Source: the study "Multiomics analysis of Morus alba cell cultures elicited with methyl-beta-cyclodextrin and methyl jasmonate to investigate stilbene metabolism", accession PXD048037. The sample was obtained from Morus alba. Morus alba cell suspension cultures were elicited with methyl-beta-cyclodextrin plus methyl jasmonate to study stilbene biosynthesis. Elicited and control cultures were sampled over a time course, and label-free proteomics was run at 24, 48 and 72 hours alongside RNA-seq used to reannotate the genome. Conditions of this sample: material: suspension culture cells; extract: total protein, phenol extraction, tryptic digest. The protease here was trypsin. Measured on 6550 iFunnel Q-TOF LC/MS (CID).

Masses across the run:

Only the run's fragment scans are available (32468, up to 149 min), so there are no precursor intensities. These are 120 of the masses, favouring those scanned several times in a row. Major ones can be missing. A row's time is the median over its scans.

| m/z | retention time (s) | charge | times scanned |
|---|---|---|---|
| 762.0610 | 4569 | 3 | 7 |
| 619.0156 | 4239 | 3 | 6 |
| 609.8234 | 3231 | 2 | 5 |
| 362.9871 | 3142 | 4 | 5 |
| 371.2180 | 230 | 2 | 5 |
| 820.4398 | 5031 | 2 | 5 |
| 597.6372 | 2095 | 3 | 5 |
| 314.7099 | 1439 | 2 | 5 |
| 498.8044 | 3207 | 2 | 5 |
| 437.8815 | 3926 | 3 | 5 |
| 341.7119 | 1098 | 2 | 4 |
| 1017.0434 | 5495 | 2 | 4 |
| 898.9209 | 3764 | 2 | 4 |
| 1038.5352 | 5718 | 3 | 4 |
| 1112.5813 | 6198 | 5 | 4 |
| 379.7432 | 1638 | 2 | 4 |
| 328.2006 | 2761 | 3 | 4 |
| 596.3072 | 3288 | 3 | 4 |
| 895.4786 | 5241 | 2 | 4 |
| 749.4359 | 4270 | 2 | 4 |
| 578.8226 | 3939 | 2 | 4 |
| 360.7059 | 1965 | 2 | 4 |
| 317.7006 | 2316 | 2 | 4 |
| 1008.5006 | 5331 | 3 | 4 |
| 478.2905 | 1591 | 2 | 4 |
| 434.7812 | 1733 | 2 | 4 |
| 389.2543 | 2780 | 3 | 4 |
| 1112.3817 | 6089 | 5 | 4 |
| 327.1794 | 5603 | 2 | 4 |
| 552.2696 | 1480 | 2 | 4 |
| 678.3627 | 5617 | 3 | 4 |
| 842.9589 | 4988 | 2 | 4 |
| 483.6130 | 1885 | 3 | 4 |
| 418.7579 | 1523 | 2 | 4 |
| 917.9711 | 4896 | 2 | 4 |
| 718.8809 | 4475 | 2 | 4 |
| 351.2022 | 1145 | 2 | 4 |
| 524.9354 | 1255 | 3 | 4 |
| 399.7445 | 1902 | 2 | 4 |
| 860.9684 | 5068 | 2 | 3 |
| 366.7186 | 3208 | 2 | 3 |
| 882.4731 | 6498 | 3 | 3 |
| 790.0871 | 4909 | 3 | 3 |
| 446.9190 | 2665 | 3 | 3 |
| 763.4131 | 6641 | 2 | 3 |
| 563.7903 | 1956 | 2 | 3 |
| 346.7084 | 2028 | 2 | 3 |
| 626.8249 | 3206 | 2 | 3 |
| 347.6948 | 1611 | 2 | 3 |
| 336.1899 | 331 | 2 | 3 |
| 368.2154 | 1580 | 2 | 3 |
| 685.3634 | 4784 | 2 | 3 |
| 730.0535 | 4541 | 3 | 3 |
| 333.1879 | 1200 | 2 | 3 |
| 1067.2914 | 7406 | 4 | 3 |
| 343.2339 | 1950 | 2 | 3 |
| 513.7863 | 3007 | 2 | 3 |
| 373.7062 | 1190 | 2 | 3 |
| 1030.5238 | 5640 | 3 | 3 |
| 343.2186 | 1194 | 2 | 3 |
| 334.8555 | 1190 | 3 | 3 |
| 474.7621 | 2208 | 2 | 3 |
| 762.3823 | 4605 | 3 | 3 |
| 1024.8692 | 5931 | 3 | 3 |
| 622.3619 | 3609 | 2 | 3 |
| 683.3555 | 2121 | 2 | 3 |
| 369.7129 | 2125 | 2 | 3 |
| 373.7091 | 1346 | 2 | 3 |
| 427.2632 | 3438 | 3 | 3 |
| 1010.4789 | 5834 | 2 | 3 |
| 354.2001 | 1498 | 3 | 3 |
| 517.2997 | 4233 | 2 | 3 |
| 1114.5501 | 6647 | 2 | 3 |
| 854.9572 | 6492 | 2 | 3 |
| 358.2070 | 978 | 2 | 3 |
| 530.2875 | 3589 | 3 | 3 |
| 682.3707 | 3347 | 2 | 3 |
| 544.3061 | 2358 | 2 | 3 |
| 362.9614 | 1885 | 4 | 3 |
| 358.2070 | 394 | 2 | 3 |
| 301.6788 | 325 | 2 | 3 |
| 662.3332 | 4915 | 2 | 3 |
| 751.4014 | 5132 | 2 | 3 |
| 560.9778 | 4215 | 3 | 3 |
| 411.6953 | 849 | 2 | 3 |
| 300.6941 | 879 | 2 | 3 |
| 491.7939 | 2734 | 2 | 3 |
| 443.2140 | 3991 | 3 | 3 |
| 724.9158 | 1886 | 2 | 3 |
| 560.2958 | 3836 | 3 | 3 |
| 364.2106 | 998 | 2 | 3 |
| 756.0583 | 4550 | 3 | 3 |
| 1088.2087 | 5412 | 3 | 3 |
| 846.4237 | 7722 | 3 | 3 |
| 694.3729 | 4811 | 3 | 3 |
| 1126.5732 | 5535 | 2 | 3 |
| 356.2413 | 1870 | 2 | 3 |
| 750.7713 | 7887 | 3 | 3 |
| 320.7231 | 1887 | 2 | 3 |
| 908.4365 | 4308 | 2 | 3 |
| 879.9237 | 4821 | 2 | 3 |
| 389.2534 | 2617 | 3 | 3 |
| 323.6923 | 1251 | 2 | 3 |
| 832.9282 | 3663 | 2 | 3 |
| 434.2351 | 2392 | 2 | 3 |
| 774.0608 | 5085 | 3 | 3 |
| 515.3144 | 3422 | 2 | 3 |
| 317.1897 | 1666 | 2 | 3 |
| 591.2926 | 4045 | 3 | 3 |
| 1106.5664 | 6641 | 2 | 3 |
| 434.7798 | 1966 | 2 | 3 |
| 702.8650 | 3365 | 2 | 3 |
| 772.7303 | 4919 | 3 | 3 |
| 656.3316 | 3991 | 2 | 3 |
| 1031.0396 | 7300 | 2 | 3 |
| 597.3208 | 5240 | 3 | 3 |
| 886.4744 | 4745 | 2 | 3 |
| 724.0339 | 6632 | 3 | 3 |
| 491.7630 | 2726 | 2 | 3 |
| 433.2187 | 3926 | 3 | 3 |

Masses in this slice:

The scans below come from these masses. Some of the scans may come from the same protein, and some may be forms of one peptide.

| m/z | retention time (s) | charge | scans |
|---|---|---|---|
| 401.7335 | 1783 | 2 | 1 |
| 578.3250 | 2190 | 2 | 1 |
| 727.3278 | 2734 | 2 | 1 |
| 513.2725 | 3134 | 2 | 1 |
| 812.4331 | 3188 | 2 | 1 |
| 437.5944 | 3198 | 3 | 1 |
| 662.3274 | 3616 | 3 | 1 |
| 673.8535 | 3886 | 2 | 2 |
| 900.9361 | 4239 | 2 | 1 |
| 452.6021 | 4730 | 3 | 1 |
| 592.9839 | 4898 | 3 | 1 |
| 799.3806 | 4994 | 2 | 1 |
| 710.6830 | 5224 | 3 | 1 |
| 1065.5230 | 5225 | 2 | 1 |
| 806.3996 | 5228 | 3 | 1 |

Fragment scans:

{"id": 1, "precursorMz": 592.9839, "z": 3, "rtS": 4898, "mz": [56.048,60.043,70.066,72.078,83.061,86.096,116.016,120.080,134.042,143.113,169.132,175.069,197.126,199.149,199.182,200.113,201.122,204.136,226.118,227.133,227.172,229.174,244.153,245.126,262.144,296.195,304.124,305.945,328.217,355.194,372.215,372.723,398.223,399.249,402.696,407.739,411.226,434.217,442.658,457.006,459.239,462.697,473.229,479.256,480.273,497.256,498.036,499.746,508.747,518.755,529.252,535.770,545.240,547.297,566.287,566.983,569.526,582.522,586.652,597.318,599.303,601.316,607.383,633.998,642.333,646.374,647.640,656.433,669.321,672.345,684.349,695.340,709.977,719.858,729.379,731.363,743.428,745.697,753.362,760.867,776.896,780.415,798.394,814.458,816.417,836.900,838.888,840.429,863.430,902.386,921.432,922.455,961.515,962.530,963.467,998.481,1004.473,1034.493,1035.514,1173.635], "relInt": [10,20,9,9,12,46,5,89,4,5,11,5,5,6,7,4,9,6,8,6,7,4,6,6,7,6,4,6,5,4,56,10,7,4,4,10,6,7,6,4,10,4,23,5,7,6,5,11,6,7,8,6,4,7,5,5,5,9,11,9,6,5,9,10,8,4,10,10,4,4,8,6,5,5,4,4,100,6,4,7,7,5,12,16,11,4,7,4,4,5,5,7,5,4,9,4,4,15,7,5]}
Assignment: IHFMLSSFAPVISAEK
ID confidence: 0.99
Other possibilities: -
Protein: a variant or close relative of Tubulin alpha chain (L484_007755, W9RQM0, Morus notabilis)
Peaks accounted for: 434.217: y4, 547.297: y5 +I, 646.374: y6 +V, 743.428: y7 +P, 372.215: y7++, 814.458: y8 +A, 407.739: y8++, 961.515: y9 +F, 398.223: b3 +IHF, 529.252: b4 +M, 642.333: b5 +L, 729.379: b6 +S, 816.417: b7 +S, 963.467: b8 +F, 1034.493: b9 +A, 566.287: b10++ +P, 672.345: b12++ +VI, 798.394: b7-H2O, 473.229: b8-H2O++, 508.747: b9-H2O++, 169.132: internal PV-CO, 175.069: internal SS, 197.126: internal PV, 201.122: internal LS, 597.318: internal PVISAE, 60.043: immonium S, 70.066: immonium P, 72.078: immonium V, 86.096: immonium L/I, 120.080: immonium F

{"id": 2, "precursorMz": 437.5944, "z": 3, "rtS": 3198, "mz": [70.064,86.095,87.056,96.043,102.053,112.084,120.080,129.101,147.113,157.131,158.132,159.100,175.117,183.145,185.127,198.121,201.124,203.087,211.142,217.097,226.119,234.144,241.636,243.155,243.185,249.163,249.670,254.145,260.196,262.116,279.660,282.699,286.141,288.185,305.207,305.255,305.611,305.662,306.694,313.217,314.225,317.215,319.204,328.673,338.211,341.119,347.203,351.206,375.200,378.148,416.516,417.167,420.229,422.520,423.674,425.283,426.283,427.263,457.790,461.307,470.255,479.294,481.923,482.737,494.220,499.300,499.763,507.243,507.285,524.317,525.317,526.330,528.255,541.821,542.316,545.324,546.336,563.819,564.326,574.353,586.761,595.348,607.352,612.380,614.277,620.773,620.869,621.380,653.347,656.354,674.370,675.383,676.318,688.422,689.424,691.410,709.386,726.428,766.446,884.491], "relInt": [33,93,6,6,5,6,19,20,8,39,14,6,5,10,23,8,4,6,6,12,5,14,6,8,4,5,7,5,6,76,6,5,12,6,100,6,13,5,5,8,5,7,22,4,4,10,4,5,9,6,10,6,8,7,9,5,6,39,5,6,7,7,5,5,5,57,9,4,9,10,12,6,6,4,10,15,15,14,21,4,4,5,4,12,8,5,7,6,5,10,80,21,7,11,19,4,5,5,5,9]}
Assignment: ALKNPIELDGLK
ID confidence: 0.99
Other possibilities: -
Protein: Putative Xaa-Pro aminopeptidase P (L484_009039, W9RAY7, Morus notabilis)
Peaks accounted for: 147.113: y1 +K, 260.196: y2 +L, 317.215: y3 +G, 545.324: y5 +LD, 674.370: y6 +E, 884.491: y8 +PI, 563.819: y10++ +KN, 185.127: b2 +AL, 313.217: b3 +K, 427.263: b4 +N, 524.317: b5 +P, 319.204: b6++ +I, 766.446: b7 +E, 129.101: y1-H2O, 656.354: y6-H2O, 507.285: b5-NH3, 254.145: b5-NH3++, 157.131: a2, 286.141: internal LDG, 70.064: immonium P, 86.095: immonium L/I, 87.056: immonium N, 102.053: immonium E

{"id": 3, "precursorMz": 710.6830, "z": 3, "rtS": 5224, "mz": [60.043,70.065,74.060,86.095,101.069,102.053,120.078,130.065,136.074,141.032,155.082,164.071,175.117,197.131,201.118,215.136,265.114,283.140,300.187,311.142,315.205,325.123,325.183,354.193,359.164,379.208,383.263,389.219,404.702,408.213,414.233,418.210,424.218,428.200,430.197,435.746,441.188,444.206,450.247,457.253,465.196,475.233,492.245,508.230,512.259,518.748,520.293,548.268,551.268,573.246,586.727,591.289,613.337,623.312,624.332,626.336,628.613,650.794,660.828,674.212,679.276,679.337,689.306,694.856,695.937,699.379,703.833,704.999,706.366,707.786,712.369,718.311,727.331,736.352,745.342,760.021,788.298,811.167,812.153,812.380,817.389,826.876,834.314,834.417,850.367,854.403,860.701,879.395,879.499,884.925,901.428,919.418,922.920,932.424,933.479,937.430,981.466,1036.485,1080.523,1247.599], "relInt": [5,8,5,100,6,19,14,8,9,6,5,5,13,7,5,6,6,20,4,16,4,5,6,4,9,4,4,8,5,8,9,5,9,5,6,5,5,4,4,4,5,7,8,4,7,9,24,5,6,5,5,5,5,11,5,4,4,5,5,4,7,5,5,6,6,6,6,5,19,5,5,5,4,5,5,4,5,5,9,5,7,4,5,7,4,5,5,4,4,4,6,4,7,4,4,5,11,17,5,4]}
Assignment: YFLQATQELSDQWTLMR
ID confidence: 0.99
Other possibilities: -
Protein: Putative Xaa-Pro aminopeptidase P (L484_009039, W9RAY7, Morus notabilis)
Peaks accounted for: 175.117: y1 +R, 520.293: y4 +TLM, 706.366: y5 +W, 834.417: y6 +Q, 475.233: y7++ +D, 1036.485: y8 +S, 518.748: y8++, 703.833: y11++ +QEL, 311.142: b2 +YF, 424.218: b3 +L, 623.312: b5 +QA, 981.466: b8 +TQE, 817.389: y6-NH3, 932.424: y7-NH3, 283.140: a2, 704.999: p-NH3+++, 389.219: internal FLQ, 414.233: internal LQAT, 444.206: internal LSDQ, 60.043: immonium S, 74.060: immonium T, 86.095: immonium L/I, 101.069: immonium Q, 102.053: immonium E, 120.078: immonium F, 136.074: immonium Y

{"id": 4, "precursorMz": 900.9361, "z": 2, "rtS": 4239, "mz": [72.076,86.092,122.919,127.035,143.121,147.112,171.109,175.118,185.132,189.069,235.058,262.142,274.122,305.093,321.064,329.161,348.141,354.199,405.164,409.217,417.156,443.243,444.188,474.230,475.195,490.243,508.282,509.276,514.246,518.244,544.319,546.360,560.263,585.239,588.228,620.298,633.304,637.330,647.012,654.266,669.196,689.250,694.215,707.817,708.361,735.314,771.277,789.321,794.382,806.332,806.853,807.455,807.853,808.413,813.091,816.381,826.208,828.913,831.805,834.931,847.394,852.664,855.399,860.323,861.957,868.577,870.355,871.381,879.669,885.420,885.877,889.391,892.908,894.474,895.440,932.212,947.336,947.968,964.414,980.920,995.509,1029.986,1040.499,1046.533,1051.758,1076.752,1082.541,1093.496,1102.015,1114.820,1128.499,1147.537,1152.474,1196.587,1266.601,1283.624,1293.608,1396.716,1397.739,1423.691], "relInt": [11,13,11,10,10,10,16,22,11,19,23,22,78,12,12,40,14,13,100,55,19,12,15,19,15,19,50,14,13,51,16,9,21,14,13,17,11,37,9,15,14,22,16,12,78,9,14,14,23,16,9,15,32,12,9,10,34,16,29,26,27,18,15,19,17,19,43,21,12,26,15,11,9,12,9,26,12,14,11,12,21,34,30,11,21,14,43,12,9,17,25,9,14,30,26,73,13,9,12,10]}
Assignment: AVCMISNSTSVAEVFSR
ID confidence: 0.99
Other possibilities: -
Protein: Tubulin alpha chain (L484_007755, W9RQM0, Morus notabilis)
Peaks accounted for: 175.118: y1 +R, 409.217: y3 +FS, 508.282: y4 +V, 637.330: y5 +E, 708.361: y6 +A, 894.474: y8 +SV, 995.509: y9 +T, 1082.541: y10 +S, 1196.587: y11 +N, 1283.624: y12 +S, 1396.716: y13 +I, 274.122: b3 +AVC, 405.164: b4 +M, 518.244: b5 +I, 1093.496: b11, 620.298: y5-NH3, 1266.601: y12-NH3, 633.304: y12-H2O++, 789.321: b8-NH3, 889.391: b9-H2O, 348.141: internal CMI

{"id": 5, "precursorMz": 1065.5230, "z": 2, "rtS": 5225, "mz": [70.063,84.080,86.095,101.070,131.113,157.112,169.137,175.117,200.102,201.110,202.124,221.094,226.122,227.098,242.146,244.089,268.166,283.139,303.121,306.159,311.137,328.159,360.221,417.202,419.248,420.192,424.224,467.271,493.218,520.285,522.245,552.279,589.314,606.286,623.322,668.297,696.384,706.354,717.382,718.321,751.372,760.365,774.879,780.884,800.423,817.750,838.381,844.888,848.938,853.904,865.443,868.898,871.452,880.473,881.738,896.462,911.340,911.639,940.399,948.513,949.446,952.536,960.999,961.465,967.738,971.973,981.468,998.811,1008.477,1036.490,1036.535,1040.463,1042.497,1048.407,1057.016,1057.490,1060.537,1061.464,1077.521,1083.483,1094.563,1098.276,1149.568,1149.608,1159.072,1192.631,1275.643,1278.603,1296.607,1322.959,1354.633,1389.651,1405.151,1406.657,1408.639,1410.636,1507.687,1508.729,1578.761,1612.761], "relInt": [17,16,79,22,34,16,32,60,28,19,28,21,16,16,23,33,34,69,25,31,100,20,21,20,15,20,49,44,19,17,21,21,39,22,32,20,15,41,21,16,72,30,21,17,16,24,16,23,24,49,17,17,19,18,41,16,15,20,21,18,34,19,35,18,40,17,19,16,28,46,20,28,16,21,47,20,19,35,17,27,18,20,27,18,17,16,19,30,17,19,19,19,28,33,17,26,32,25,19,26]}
The same neutral mass as scan 3, in a different charge state and at about the same time. The peaks in common include scan 3's b2, b3, b5, b8, y1, y4 and y8.
Assignment: YFLQATQELSDQWTLMR
ID confidence: 0.99
Other possibilities: -
Protein: Putative Xaa-Pro aminopeptidase P (L484_009039, W9RAY7, Morus notabilis)
Peaks accounted for: 175.117: y1 +R, 306.159: y2 +M, 419.248: y3 +L, 520.285: y4 +T, 949.446: y7 +DQW, 1036.490: y8 +S, 1149.568: y9 +L, 1278.603: y10 +E, 1406.657: y11 +Q, 1578.761: y13 +AT, 853.904: y14++ +Q, 311.137: b2 +YF, 424.224: b3 +L, 552.279: b4 +Q, 623.322: b5 +A, 981.468: b8 +TQE, 1094.563: b9 +L, 1296.607: b11 +SD, 1389.651: y11-NH3, 780.884: y13-H2O++, 606.286: b5-NH3, 706.354: b6-H2O, 1077.521: b9-NH3, 283.139: a2, 1057.016: p-NH3++, 86.095: immonium L/I, 101.070: immonium Q

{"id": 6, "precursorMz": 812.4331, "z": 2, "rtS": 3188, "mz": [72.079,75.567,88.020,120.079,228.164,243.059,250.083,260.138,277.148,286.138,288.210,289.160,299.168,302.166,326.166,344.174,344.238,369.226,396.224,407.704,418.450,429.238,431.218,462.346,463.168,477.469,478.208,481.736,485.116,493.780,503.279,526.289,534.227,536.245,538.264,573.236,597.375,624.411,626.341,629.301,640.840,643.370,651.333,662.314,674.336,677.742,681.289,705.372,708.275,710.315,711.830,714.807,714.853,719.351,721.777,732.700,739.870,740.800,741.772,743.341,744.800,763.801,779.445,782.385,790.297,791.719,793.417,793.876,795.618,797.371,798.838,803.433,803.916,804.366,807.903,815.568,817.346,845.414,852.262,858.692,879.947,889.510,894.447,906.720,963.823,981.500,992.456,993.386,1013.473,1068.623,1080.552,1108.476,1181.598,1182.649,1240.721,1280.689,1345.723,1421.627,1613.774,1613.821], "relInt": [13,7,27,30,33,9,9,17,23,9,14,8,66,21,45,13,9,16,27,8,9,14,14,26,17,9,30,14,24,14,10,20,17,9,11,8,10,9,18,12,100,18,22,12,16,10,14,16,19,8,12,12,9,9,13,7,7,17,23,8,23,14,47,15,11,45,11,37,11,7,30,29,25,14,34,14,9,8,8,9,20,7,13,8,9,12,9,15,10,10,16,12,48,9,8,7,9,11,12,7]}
Assignment: LTEVTVSDKLESFR
ID confidence: 0.99
Other possibilities: -
Protein: Putative Xaa-Pro aminopeptidase P (L484_009039, W9RAY7, Morus notabilis)
Peaks accounted for: 538.264: y4, 779.445: y6 +KL, 981.500: y8 +SD, 1080.552: y9 +V, 1181.598: y10 +T, 1280.689: y11 +V, 640.840: y11++, 705.372: y12++ +E, 643.370: b6, 845.414: b8 +SD, 326.166: b3-H2O, 526.289: b5-H2O, 803.433: p-H2O++, 803.916: p-NH3++, 429.238: internal EVTV, 72.079: immonium V, 120.079: immonium F

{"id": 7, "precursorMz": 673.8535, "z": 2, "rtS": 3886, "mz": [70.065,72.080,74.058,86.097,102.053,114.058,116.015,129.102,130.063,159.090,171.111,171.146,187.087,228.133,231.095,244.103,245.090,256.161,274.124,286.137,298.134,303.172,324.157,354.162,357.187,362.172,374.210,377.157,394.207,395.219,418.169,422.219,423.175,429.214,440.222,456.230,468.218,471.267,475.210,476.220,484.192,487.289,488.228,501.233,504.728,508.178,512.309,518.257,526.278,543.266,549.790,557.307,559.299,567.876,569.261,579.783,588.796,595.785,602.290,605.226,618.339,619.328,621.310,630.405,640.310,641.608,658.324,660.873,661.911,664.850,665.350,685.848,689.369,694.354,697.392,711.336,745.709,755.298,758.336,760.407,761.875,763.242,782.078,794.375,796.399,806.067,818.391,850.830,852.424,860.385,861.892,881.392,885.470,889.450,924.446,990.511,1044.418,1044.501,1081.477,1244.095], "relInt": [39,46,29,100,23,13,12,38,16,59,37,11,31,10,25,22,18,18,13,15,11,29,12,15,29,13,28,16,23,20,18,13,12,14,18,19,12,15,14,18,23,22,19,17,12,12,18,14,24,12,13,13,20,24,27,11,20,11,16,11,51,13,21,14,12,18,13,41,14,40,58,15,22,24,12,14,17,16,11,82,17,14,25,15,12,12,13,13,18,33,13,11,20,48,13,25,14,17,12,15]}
Assignment: LGWTEAAMIAGAR
ID confidence: 0.90
Other possibilities: -
Protein: Ubiquinone biosynthesis protein (L484_003546, W9RUP4, Morus notabilis)
Peaks accounted for: 303.172: y3 +GAR, 374.210: y4 +A, 487.289: y5 +I, 618.339: y6 +M, 689.369: y7 +A, 760.407: y8 +A, 889.450: y9 +E, 990.511: y10 +T, 588.796: y11++ +W, 171.111: b2 +LG, 357.187: b3 +W, 658.324: b6 +TEA, 860.385: b8 +AM, 1044.501: b10 +IA, 579.783: y11-H2O++, 440.222: b4-H2O, 569.261: b5-H2O, 640.310: b6-H2O, 711.336: b7-H2O, 664.850: p-H2O++, 74.058: immonium T, 86.097: immonium L/I, 102.053: immonium E, 159.090: immonium W, 665.350: p-H2O++ isotope

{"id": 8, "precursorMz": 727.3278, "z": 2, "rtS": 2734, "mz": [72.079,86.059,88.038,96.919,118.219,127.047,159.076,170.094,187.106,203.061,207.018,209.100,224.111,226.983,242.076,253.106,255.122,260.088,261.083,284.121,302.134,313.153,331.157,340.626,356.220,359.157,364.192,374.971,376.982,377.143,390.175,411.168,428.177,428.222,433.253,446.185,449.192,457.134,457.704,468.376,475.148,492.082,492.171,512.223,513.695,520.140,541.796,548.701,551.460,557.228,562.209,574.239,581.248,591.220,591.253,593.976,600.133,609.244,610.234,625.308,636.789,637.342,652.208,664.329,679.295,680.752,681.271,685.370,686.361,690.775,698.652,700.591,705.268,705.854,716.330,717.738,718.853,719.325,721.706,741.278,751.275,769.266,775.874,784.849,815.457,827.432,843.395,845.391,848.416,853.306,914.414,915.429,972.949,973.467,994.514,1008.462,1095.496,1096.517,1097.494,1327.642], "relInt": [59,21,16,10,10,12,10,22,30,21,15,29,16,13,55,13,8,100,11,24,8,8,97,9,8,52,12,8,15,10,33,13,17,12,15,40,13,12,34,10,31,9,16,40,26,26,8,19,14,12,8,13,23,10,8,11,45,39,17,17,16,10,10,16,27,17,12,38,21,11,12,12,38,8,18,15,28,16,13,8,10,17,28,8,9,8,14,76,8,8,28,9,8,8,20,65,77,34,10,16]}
Assignment: GSDVSYC[+57.0215]PVVHAY
ID confidence: 0.99
Other possibilities: -
Protein: Putative Xaa-Pro aminopeptidase P (L484_009039, W9RAY7, Morus notabilis)
Peaks accounted for: 390.175: y3 +HAY, 685.370: y6 +PVV, 845.391: y7 +C[+57.0215], 1008.462: y8 +Y, 1095.496: y9 +S, 260.088: b3 +GSD, 359.157: b4 +V, 446.185: b5 +S, 609.244: b6 +Y, 636.789: b12++, 242.076: b3-H2O, 428.177: b5-H2O, 591.253: b6-H2O, 751.275: b7-H2O, 302.134: internal SDV, 433.253: internal PVVH, 72.079: immonium V, 88.038: immonium D

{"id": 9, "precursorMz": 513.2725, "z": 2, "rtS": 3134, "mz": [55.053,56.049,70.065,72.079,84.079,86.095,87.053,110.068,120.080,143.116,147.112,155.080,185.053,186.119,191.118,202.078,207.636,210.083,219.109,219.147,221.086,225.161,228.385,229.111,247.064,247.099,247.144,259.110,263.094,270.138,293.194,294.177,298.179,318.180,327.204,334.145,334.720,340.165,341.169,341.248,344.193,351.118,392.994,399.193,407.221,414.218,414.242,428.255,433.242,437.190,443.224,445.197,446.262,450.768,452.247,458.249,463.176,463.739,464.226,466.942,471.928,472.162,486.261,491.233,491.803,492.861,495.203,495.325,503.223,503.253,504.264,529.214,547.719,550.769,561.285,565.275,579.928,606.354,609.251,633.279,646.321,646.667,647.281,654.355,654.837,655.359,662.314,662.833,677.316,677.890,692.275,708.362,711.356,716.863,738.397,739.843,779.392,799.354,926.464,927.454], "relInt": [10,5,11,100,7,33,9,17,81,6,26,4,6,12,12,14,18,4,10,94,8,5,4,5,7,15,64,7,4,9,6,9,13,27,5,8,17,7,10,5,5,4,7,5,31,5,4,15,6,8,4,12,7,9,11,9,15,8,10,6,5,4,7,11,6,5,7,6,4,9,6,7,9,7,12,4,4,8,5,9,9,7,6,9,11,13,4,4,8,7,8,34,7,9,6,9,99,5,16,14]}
Assignment: VFAFDEVAK
ID confidence: 0.98
Other possibilities: -
Protein: Cytochrome b5, seed isoform (L484_023457, W9RDL9, Morus notabilis)
Peaks accounted for: 147.112: y1 +K, 446.262: y4 +EVA, 561.285: y5 +D, 708.362: y6 +F, 779.392: y7 +A, 926.464: y8 +F, 463.739: y8++, 247.144: b2 +VF, 318.180: b3 +A, 428.255: y4-H2O, 219.147: a2, 504.264: p-H2O++, 72.079: immonium V, 120.080: immonium F

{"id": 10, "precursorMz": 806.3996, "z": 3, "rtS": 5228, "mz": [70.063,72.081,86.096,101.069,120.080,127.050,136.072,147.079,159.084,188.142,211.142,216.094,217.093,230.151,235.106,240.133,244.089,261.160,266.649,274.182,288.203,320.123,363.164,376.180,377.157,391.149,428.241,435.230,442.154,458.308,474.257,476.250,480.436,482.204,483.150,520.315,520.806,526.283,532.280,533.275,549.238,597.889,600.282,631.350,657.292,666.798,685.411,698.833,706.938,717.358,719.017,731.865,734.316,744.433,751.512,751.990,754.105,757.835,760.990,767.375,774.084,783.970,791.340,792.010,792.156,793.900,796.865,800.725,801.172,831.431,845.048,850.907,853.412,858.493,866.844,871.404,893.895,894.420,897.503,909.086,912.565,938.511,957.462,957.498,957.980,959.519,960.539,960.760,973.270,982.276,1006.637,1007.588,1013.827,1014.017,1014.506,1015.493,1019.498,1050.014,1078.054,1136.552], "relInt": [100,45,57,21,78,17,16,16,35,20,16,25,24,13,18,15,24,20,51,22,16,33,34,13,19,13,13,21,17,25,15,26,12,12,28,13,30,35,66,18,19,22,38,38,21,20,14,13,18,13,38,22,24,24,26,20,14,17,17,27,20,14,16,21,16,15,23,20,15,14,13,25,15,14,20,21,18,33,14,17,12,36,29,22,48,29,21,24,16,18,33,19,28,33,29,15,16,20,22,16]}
Assignment: FDGALNVDVTEFQTNLVPYPR and a sodium ion in place of a proton (+21.982 Da), position not fixed by the fragments
ID confidence: 0.90
Other possibilities: -
Protein: Tubulin alpha chain (L484_007755, W9RQM0, Morus notabilis)
Peaks accounted for: 435.230: y3 +YPR, 532.280: y4 +P, 266.649: y4++, 631.350: y5 +V, 744.433: y6 +L, 858.493: y7 +N, 959.519: y8 +T, 850.907: y14++, 957.462: y16++ +NV, 1014.017: y17++ +L, 1078.054: y19++ +GA, 320.123: b3 +FDG, 717.358: b7, 600.282: b6-H2O, 235.106: a2, 800.725: p-NH3+++, 244.089: internal DGA, 70.063: immonium P, 72.081: immonium V, 86.096: immonium L/I, 101.069: immonium Q, 120.080: immonium F, 136.072: immonium Y

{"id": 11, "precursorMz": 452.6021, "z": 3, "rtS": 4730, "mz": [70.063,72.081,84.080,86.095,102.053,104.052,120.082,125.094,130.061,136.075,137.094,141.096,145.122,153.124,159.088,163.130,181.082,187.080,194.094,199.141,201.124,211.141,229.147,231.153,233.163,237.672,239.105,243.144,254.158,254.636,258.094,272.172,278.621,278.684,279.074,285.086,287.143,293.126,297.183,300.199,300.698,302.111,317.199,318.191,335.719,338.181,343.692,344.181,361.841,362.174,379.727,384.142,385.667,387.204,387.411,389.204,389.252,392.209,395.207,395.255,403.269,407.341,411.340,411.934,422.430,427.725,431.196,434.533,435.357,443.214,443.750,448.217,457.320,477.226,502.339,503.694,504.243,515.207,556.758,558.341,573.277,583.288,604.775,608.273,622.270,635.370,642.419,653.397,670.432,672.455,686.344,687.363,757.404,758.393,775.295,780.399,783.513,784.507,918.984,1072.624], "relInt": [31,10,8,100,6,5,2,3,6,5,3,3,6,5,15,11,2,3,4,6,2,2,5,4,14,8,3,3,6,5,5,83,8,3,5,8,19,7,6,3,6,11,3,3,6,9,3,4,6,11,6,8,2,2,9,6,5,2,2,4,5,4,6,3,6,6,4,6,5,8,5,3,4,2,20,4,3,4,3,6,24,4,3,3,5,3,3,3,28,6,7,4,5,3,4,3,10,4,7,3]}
Assignment: KFLLPAIWDPR
ID confidence: 0.99
Other possibilities: -
Protein: Protein EXORDIUM-like 2 (L484_012733, W9RFX2, Morus notabilis)
Peaks accounted for: 272.172: y2 +PR, 387.204: y3 +D, 573.277: y4 +W, 287.143: y4++, 343.692: y5++ +I, 757.404: y6 +A, 427.725: y7++ +P, 389.252: b3 +KFL, 502.339: b4 +L, 300.199: b5++ +P, 670.432: b6 +A, 335.719: b6++, 783.513: b7 +I, 653.397: b6-NH3, 302.111: internal WD, 583.288: internal PAIWD, 70.063: immonium P, 84.080: immonium K-NH3, 86.095: immonium L/I, 120.082: immonium F

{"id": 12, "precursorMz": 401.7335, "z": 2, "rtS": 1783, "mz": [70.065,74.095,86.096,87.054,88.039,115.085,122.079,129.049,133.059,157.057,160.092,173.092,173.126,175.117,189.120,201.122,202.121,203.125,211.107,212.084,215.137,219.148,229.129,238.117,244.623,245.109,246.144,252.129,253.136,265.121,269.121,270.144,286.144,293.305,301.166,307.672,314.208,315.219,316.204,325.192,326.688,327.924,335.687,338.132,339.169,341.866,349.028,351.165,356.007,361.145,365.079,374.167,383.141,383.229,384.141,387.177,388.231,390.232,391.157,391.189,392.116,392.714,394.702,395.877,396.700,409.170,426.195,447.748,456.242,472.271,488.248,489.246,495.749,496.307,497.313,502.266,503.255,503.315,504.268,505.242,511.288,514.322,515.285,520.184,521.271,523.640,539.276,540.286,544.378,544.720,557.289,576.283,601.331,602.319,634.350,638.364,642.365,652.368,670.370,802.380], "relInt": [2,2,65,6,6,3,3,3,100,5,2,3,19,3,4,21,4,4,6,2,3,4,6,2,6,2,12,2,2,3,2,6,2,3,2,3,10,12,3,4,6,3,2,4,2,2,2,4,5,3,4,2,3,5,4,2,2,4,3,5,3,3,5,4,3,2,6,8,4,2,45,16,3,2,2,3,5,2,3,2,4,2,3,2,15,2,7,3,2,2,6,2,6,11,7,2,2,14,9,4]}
Assignment: SLIPSER with an M+1 precursor
ID confidence: 0.25
Other possibilities: SLLPSER with an M+1 precursor (0.25); SIIPSER with an M+1 precursor (0.25)
Mass alone cannot separate the I and L versions.
Protein: Ubiquinone biosynthesis protein (L484_003546, W9RUP4, Morus notabilis), if the peptide is right
Peaks accounted for, assuming the first: 175.117: y1 +R, 391.189: y3 +SE, 488.248: y4 +P, 244.623: y4++, 601.331: y5 +I, 301.166: y5++, 201.122: b2 +SL, 314.208: b3 +I, 286.144: y2-H2O, 374.167: y3-NH3, 173.126: a2, 392.714: p-NH3++, 70.065: immonium P, 86.096: immonium L/I

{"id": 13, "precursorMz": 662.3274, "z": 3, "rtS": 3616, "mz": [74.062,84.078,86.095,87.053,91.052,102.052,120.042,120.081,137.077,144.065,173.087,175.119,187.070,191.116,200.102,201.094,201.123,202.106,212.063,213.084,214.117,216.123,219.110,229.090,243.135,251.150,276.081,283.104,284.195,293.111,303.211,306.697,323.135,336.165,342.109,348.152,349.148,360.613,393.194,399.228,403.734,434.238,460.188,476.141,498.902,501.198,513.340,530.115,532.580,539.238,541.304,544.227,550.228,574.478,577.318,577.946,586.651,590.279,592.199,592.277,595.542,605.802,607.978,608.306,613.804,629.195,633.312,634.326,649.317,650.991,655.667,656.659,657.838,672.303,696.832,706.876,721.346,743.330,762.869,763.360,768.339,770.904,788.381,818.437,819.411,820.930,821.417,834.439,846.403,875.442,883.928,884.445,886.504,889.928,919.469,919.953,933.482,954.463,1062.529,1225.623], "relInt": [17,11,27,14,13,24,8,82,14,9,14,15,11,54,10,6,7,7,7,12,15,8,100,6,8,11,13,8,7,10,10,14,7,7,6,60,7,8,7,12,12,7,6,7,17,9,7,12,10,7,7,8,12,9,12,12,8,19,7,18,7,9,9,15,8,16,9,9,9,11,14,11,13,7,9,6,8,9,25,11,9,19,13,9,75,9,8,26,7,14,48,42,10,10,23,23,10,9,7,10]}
Assignment: FAEINNAYEVLSDSEKR
ID confidence: 0.99
Other possibilities: -
Protein: DnaJ protein ERDJ3B (L484_001909, W9QYW2, Morus notabilis)
Peaks accounted for: 175.119: y1 +R, 303.211: y2 +K, 634.326: y5 +DSE, 721.346: y6 +S, 834.439: y7 +L, 933.482: y8 +V, 1062.529: y9 +E, 1225.623: y10 +Y, 762.869: y13++ +NNA, 819.411: y14++ +I, 883.928: y15++ +E, 219.110: b2 +FA, 348.152: b3 +E, 696.832: y12-H2O++, 672.303: b6-NH3, 743.330: b7-NH3, 191.116: a2, 656.659: p-NH3+++, 201.123: internal LS, 243.135: internal EI, 293.111: internal YE, 349.148: internal NAY, 86.095: immonium L/I, 120.081: immonium F

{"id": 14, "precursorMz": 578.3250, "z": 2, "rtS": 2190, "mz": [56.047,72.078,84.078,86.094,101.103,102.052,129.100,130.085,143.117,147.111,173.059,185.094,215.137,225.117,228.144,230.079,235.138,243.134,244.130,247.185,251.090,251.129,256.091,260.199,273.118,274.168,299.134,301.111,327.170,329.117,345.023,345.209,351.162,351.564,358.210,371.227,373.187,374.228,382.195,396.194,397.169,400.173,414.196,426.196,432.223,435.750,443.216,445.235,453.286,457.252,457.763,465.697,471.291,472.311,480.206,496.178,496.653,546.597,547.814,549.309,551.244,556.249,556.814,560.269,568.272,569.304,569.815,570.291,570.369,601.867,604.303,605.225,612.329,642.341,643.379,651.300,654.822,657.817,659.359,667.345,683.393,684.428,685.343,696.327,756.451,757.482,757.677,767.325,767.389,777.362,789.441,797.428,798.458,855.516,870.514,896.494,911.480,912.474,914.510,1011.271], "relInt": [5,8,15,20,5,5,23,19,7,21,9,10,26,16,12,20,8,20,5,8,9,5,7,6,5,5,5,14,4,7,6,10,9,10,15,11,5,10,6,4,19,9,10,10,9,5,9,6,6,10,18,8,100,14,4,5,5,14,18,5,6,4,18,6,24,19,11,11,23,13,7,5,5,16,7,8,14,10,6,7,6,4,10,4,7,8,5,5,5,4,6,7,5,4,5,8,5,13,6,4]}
Assignment: GDGAVLVVSPNK
ID confidence: 0.99
Other possibilities: -
Protein: SMP-30/Gluconolactonase/LRE-like region domain-containing protein (L484_002749, W9QIM4, Morus notabilis)
Peaks accounted for: 147.111: y1 +K, 358.210: y3 +PN, 445.235: y4 +S, 643.379: y6 +VV, 756.451: y7 +L, 855.516: y8 +V, 173.059: b2 +GD, 230.079: b3 +G, 301.111: b4 +A, 400.173: b5 +V, 612.329: b7 +LV, 129.100: y1-H2O, 130.085: y1-NH3, 244.130: y2-NH3, 273.118: a4, 569.304: p-H2O++, 569.815: p-NH3++, 72.078: immonium V, 86.094: immonium L/I

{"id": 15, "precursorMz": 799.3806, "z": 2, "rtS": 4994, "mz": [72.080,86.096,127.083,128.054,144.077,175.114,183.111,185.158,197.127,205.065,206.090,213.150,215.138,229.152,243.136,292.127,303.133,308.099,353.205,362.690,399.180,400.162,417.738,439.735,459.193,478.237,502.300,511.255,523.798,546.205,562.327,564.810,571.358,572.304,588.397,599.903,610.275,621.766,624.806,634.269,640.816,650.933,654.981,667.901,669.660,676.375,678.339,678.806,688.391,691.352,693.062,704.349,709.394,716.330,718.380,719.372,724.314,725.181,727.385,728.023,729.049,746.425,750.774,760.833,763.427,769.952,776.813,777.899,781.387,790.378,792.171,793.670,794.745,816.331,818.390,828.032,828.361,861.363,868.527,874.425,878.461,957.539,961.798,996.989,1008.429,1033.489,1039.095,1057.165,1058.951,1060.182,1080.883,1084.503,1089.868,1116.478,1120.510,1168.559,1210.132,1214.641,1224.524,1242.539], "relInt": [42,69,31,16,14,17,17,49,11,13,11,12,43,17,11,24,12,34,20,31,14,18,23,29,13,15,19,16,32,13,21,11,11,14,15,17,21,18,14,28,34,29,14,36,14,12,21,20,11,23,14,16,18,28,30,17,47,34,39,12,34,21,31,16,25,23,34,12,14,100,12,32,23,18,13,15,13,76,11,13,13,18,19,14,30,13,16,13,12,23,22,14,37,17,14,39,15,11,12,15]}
Assignment: ELLSFFHDMATMR
ID confidence: 0.99
Other possibilities: -
Protein: Pyruvate dehydrogenase E1 component subunit alpha-1 (L484_000057, W9SMJ1, Morus notabilis)
Peaks accounted for: 478.237: y4, 724.314: y6 +DM, 861.363: y7 +H, 1008.429: y8 +F, 1242.539: y10 +SF, 621.766: y10++, 243.136: b2 +EL, 874.425: b7, 1120.510: b9 +DM, 1224.524: y10-H2O, 572.304: b5-H2O, 719.372: b6-H2O, 215.138: a2, 790.378: p-H2O++, 400.162: internal FHD, 86.096: immonium L/I

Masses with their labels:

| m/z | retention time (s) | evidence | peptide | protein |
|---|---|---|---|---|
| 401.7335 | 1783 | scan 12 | SLIPSER with an M+1 precursor (only a guess) | Ubiquinone biosynthesis protein (W9RUP4), if the peptide is right |
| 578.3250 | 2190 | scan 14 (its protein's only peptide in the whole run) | GDGAVLVVSPNK | SMP-30/Gluconolactonase/LRE-like region domain-containing protein (W9QIM4) (rests on one peptide) |
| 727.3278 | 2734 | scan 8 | GSDVSYC[+57.0215]PVVHAY | Putative Xaa-Pro aminopeptidase P (W9RAY7) |
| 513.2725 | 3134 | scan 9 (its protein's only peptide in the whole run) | VFAFDEVAK | Cytochrome b5, seed isoform (W9RDL9) (rests on one peptide) |
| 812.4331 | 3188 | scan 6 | LTEVTVSDKLESFR | Putative Xaa-Pro aminopeptidase P (W9RAY7) |
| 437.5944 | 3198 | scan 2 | ALKNPIELDGLK | Putative Xaa-Pro aminopeptidase P (W9RAY7) |
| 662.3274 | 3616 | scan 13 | FAEINNAYEVLSDSEKR | DnaJ protein ERDJ3B (W9QYW2) |
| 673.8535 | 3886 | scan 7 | LGWTEAAMIAGAR | Ubiquinone biosynthesis protein (W9RUP4) |
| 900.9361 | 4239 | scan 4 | AVCMISNSTSVAEVFSR | Tubulin alpha chain (W9RQM0) |
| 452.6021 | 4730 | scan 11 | KFLLPAIWDPR | Protein EXORDIUM-like 2 (W9RFX2) |
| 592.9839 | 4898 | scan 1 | IHFMLSSFAPVISAEK | a variant or close relative of Tubulin alpha chain (W9RQM0) |
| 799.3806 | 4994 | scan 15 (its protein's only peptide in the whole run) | ELLSFFHDMATMR | Pyruvate dehydrogenase E1 component subunit alpha-1 (W9SMJ1) (rests on one peptide) |
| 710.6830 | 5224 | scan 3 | YFLQATQELSDQWTLMR | Putative Xaa-Pro aminopeptidase P (W9RAY7) |
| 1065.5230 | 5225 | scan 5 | YFLQATQELSDQWTLMR | Putative Xaa-Pro aminopeptidase P (W9RAY7) |
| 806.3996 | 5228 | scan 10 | FDGALNVDVTEFQTNLVPYPR with a sodium ion in place of a proton (+21.982 Da) (unlocalised) | Tubulin alpha chain (W9RQM0) |

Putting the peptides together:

- Scans 1, 4 and 10: 3 peptides of Tubulin alpha chain (L484_007755, W9RQM0, Morus notabilis) or of its close relatives.
- Scans 2, 3, 5, 6 and 8: 4 peptides of Putative Xaa-Pro aminopeptidase P (L484_009039, W9RAY7, Morus notabilis). These scans cover residues 72-88, 205-217, 322-333 and 399-412 of its 660 residues.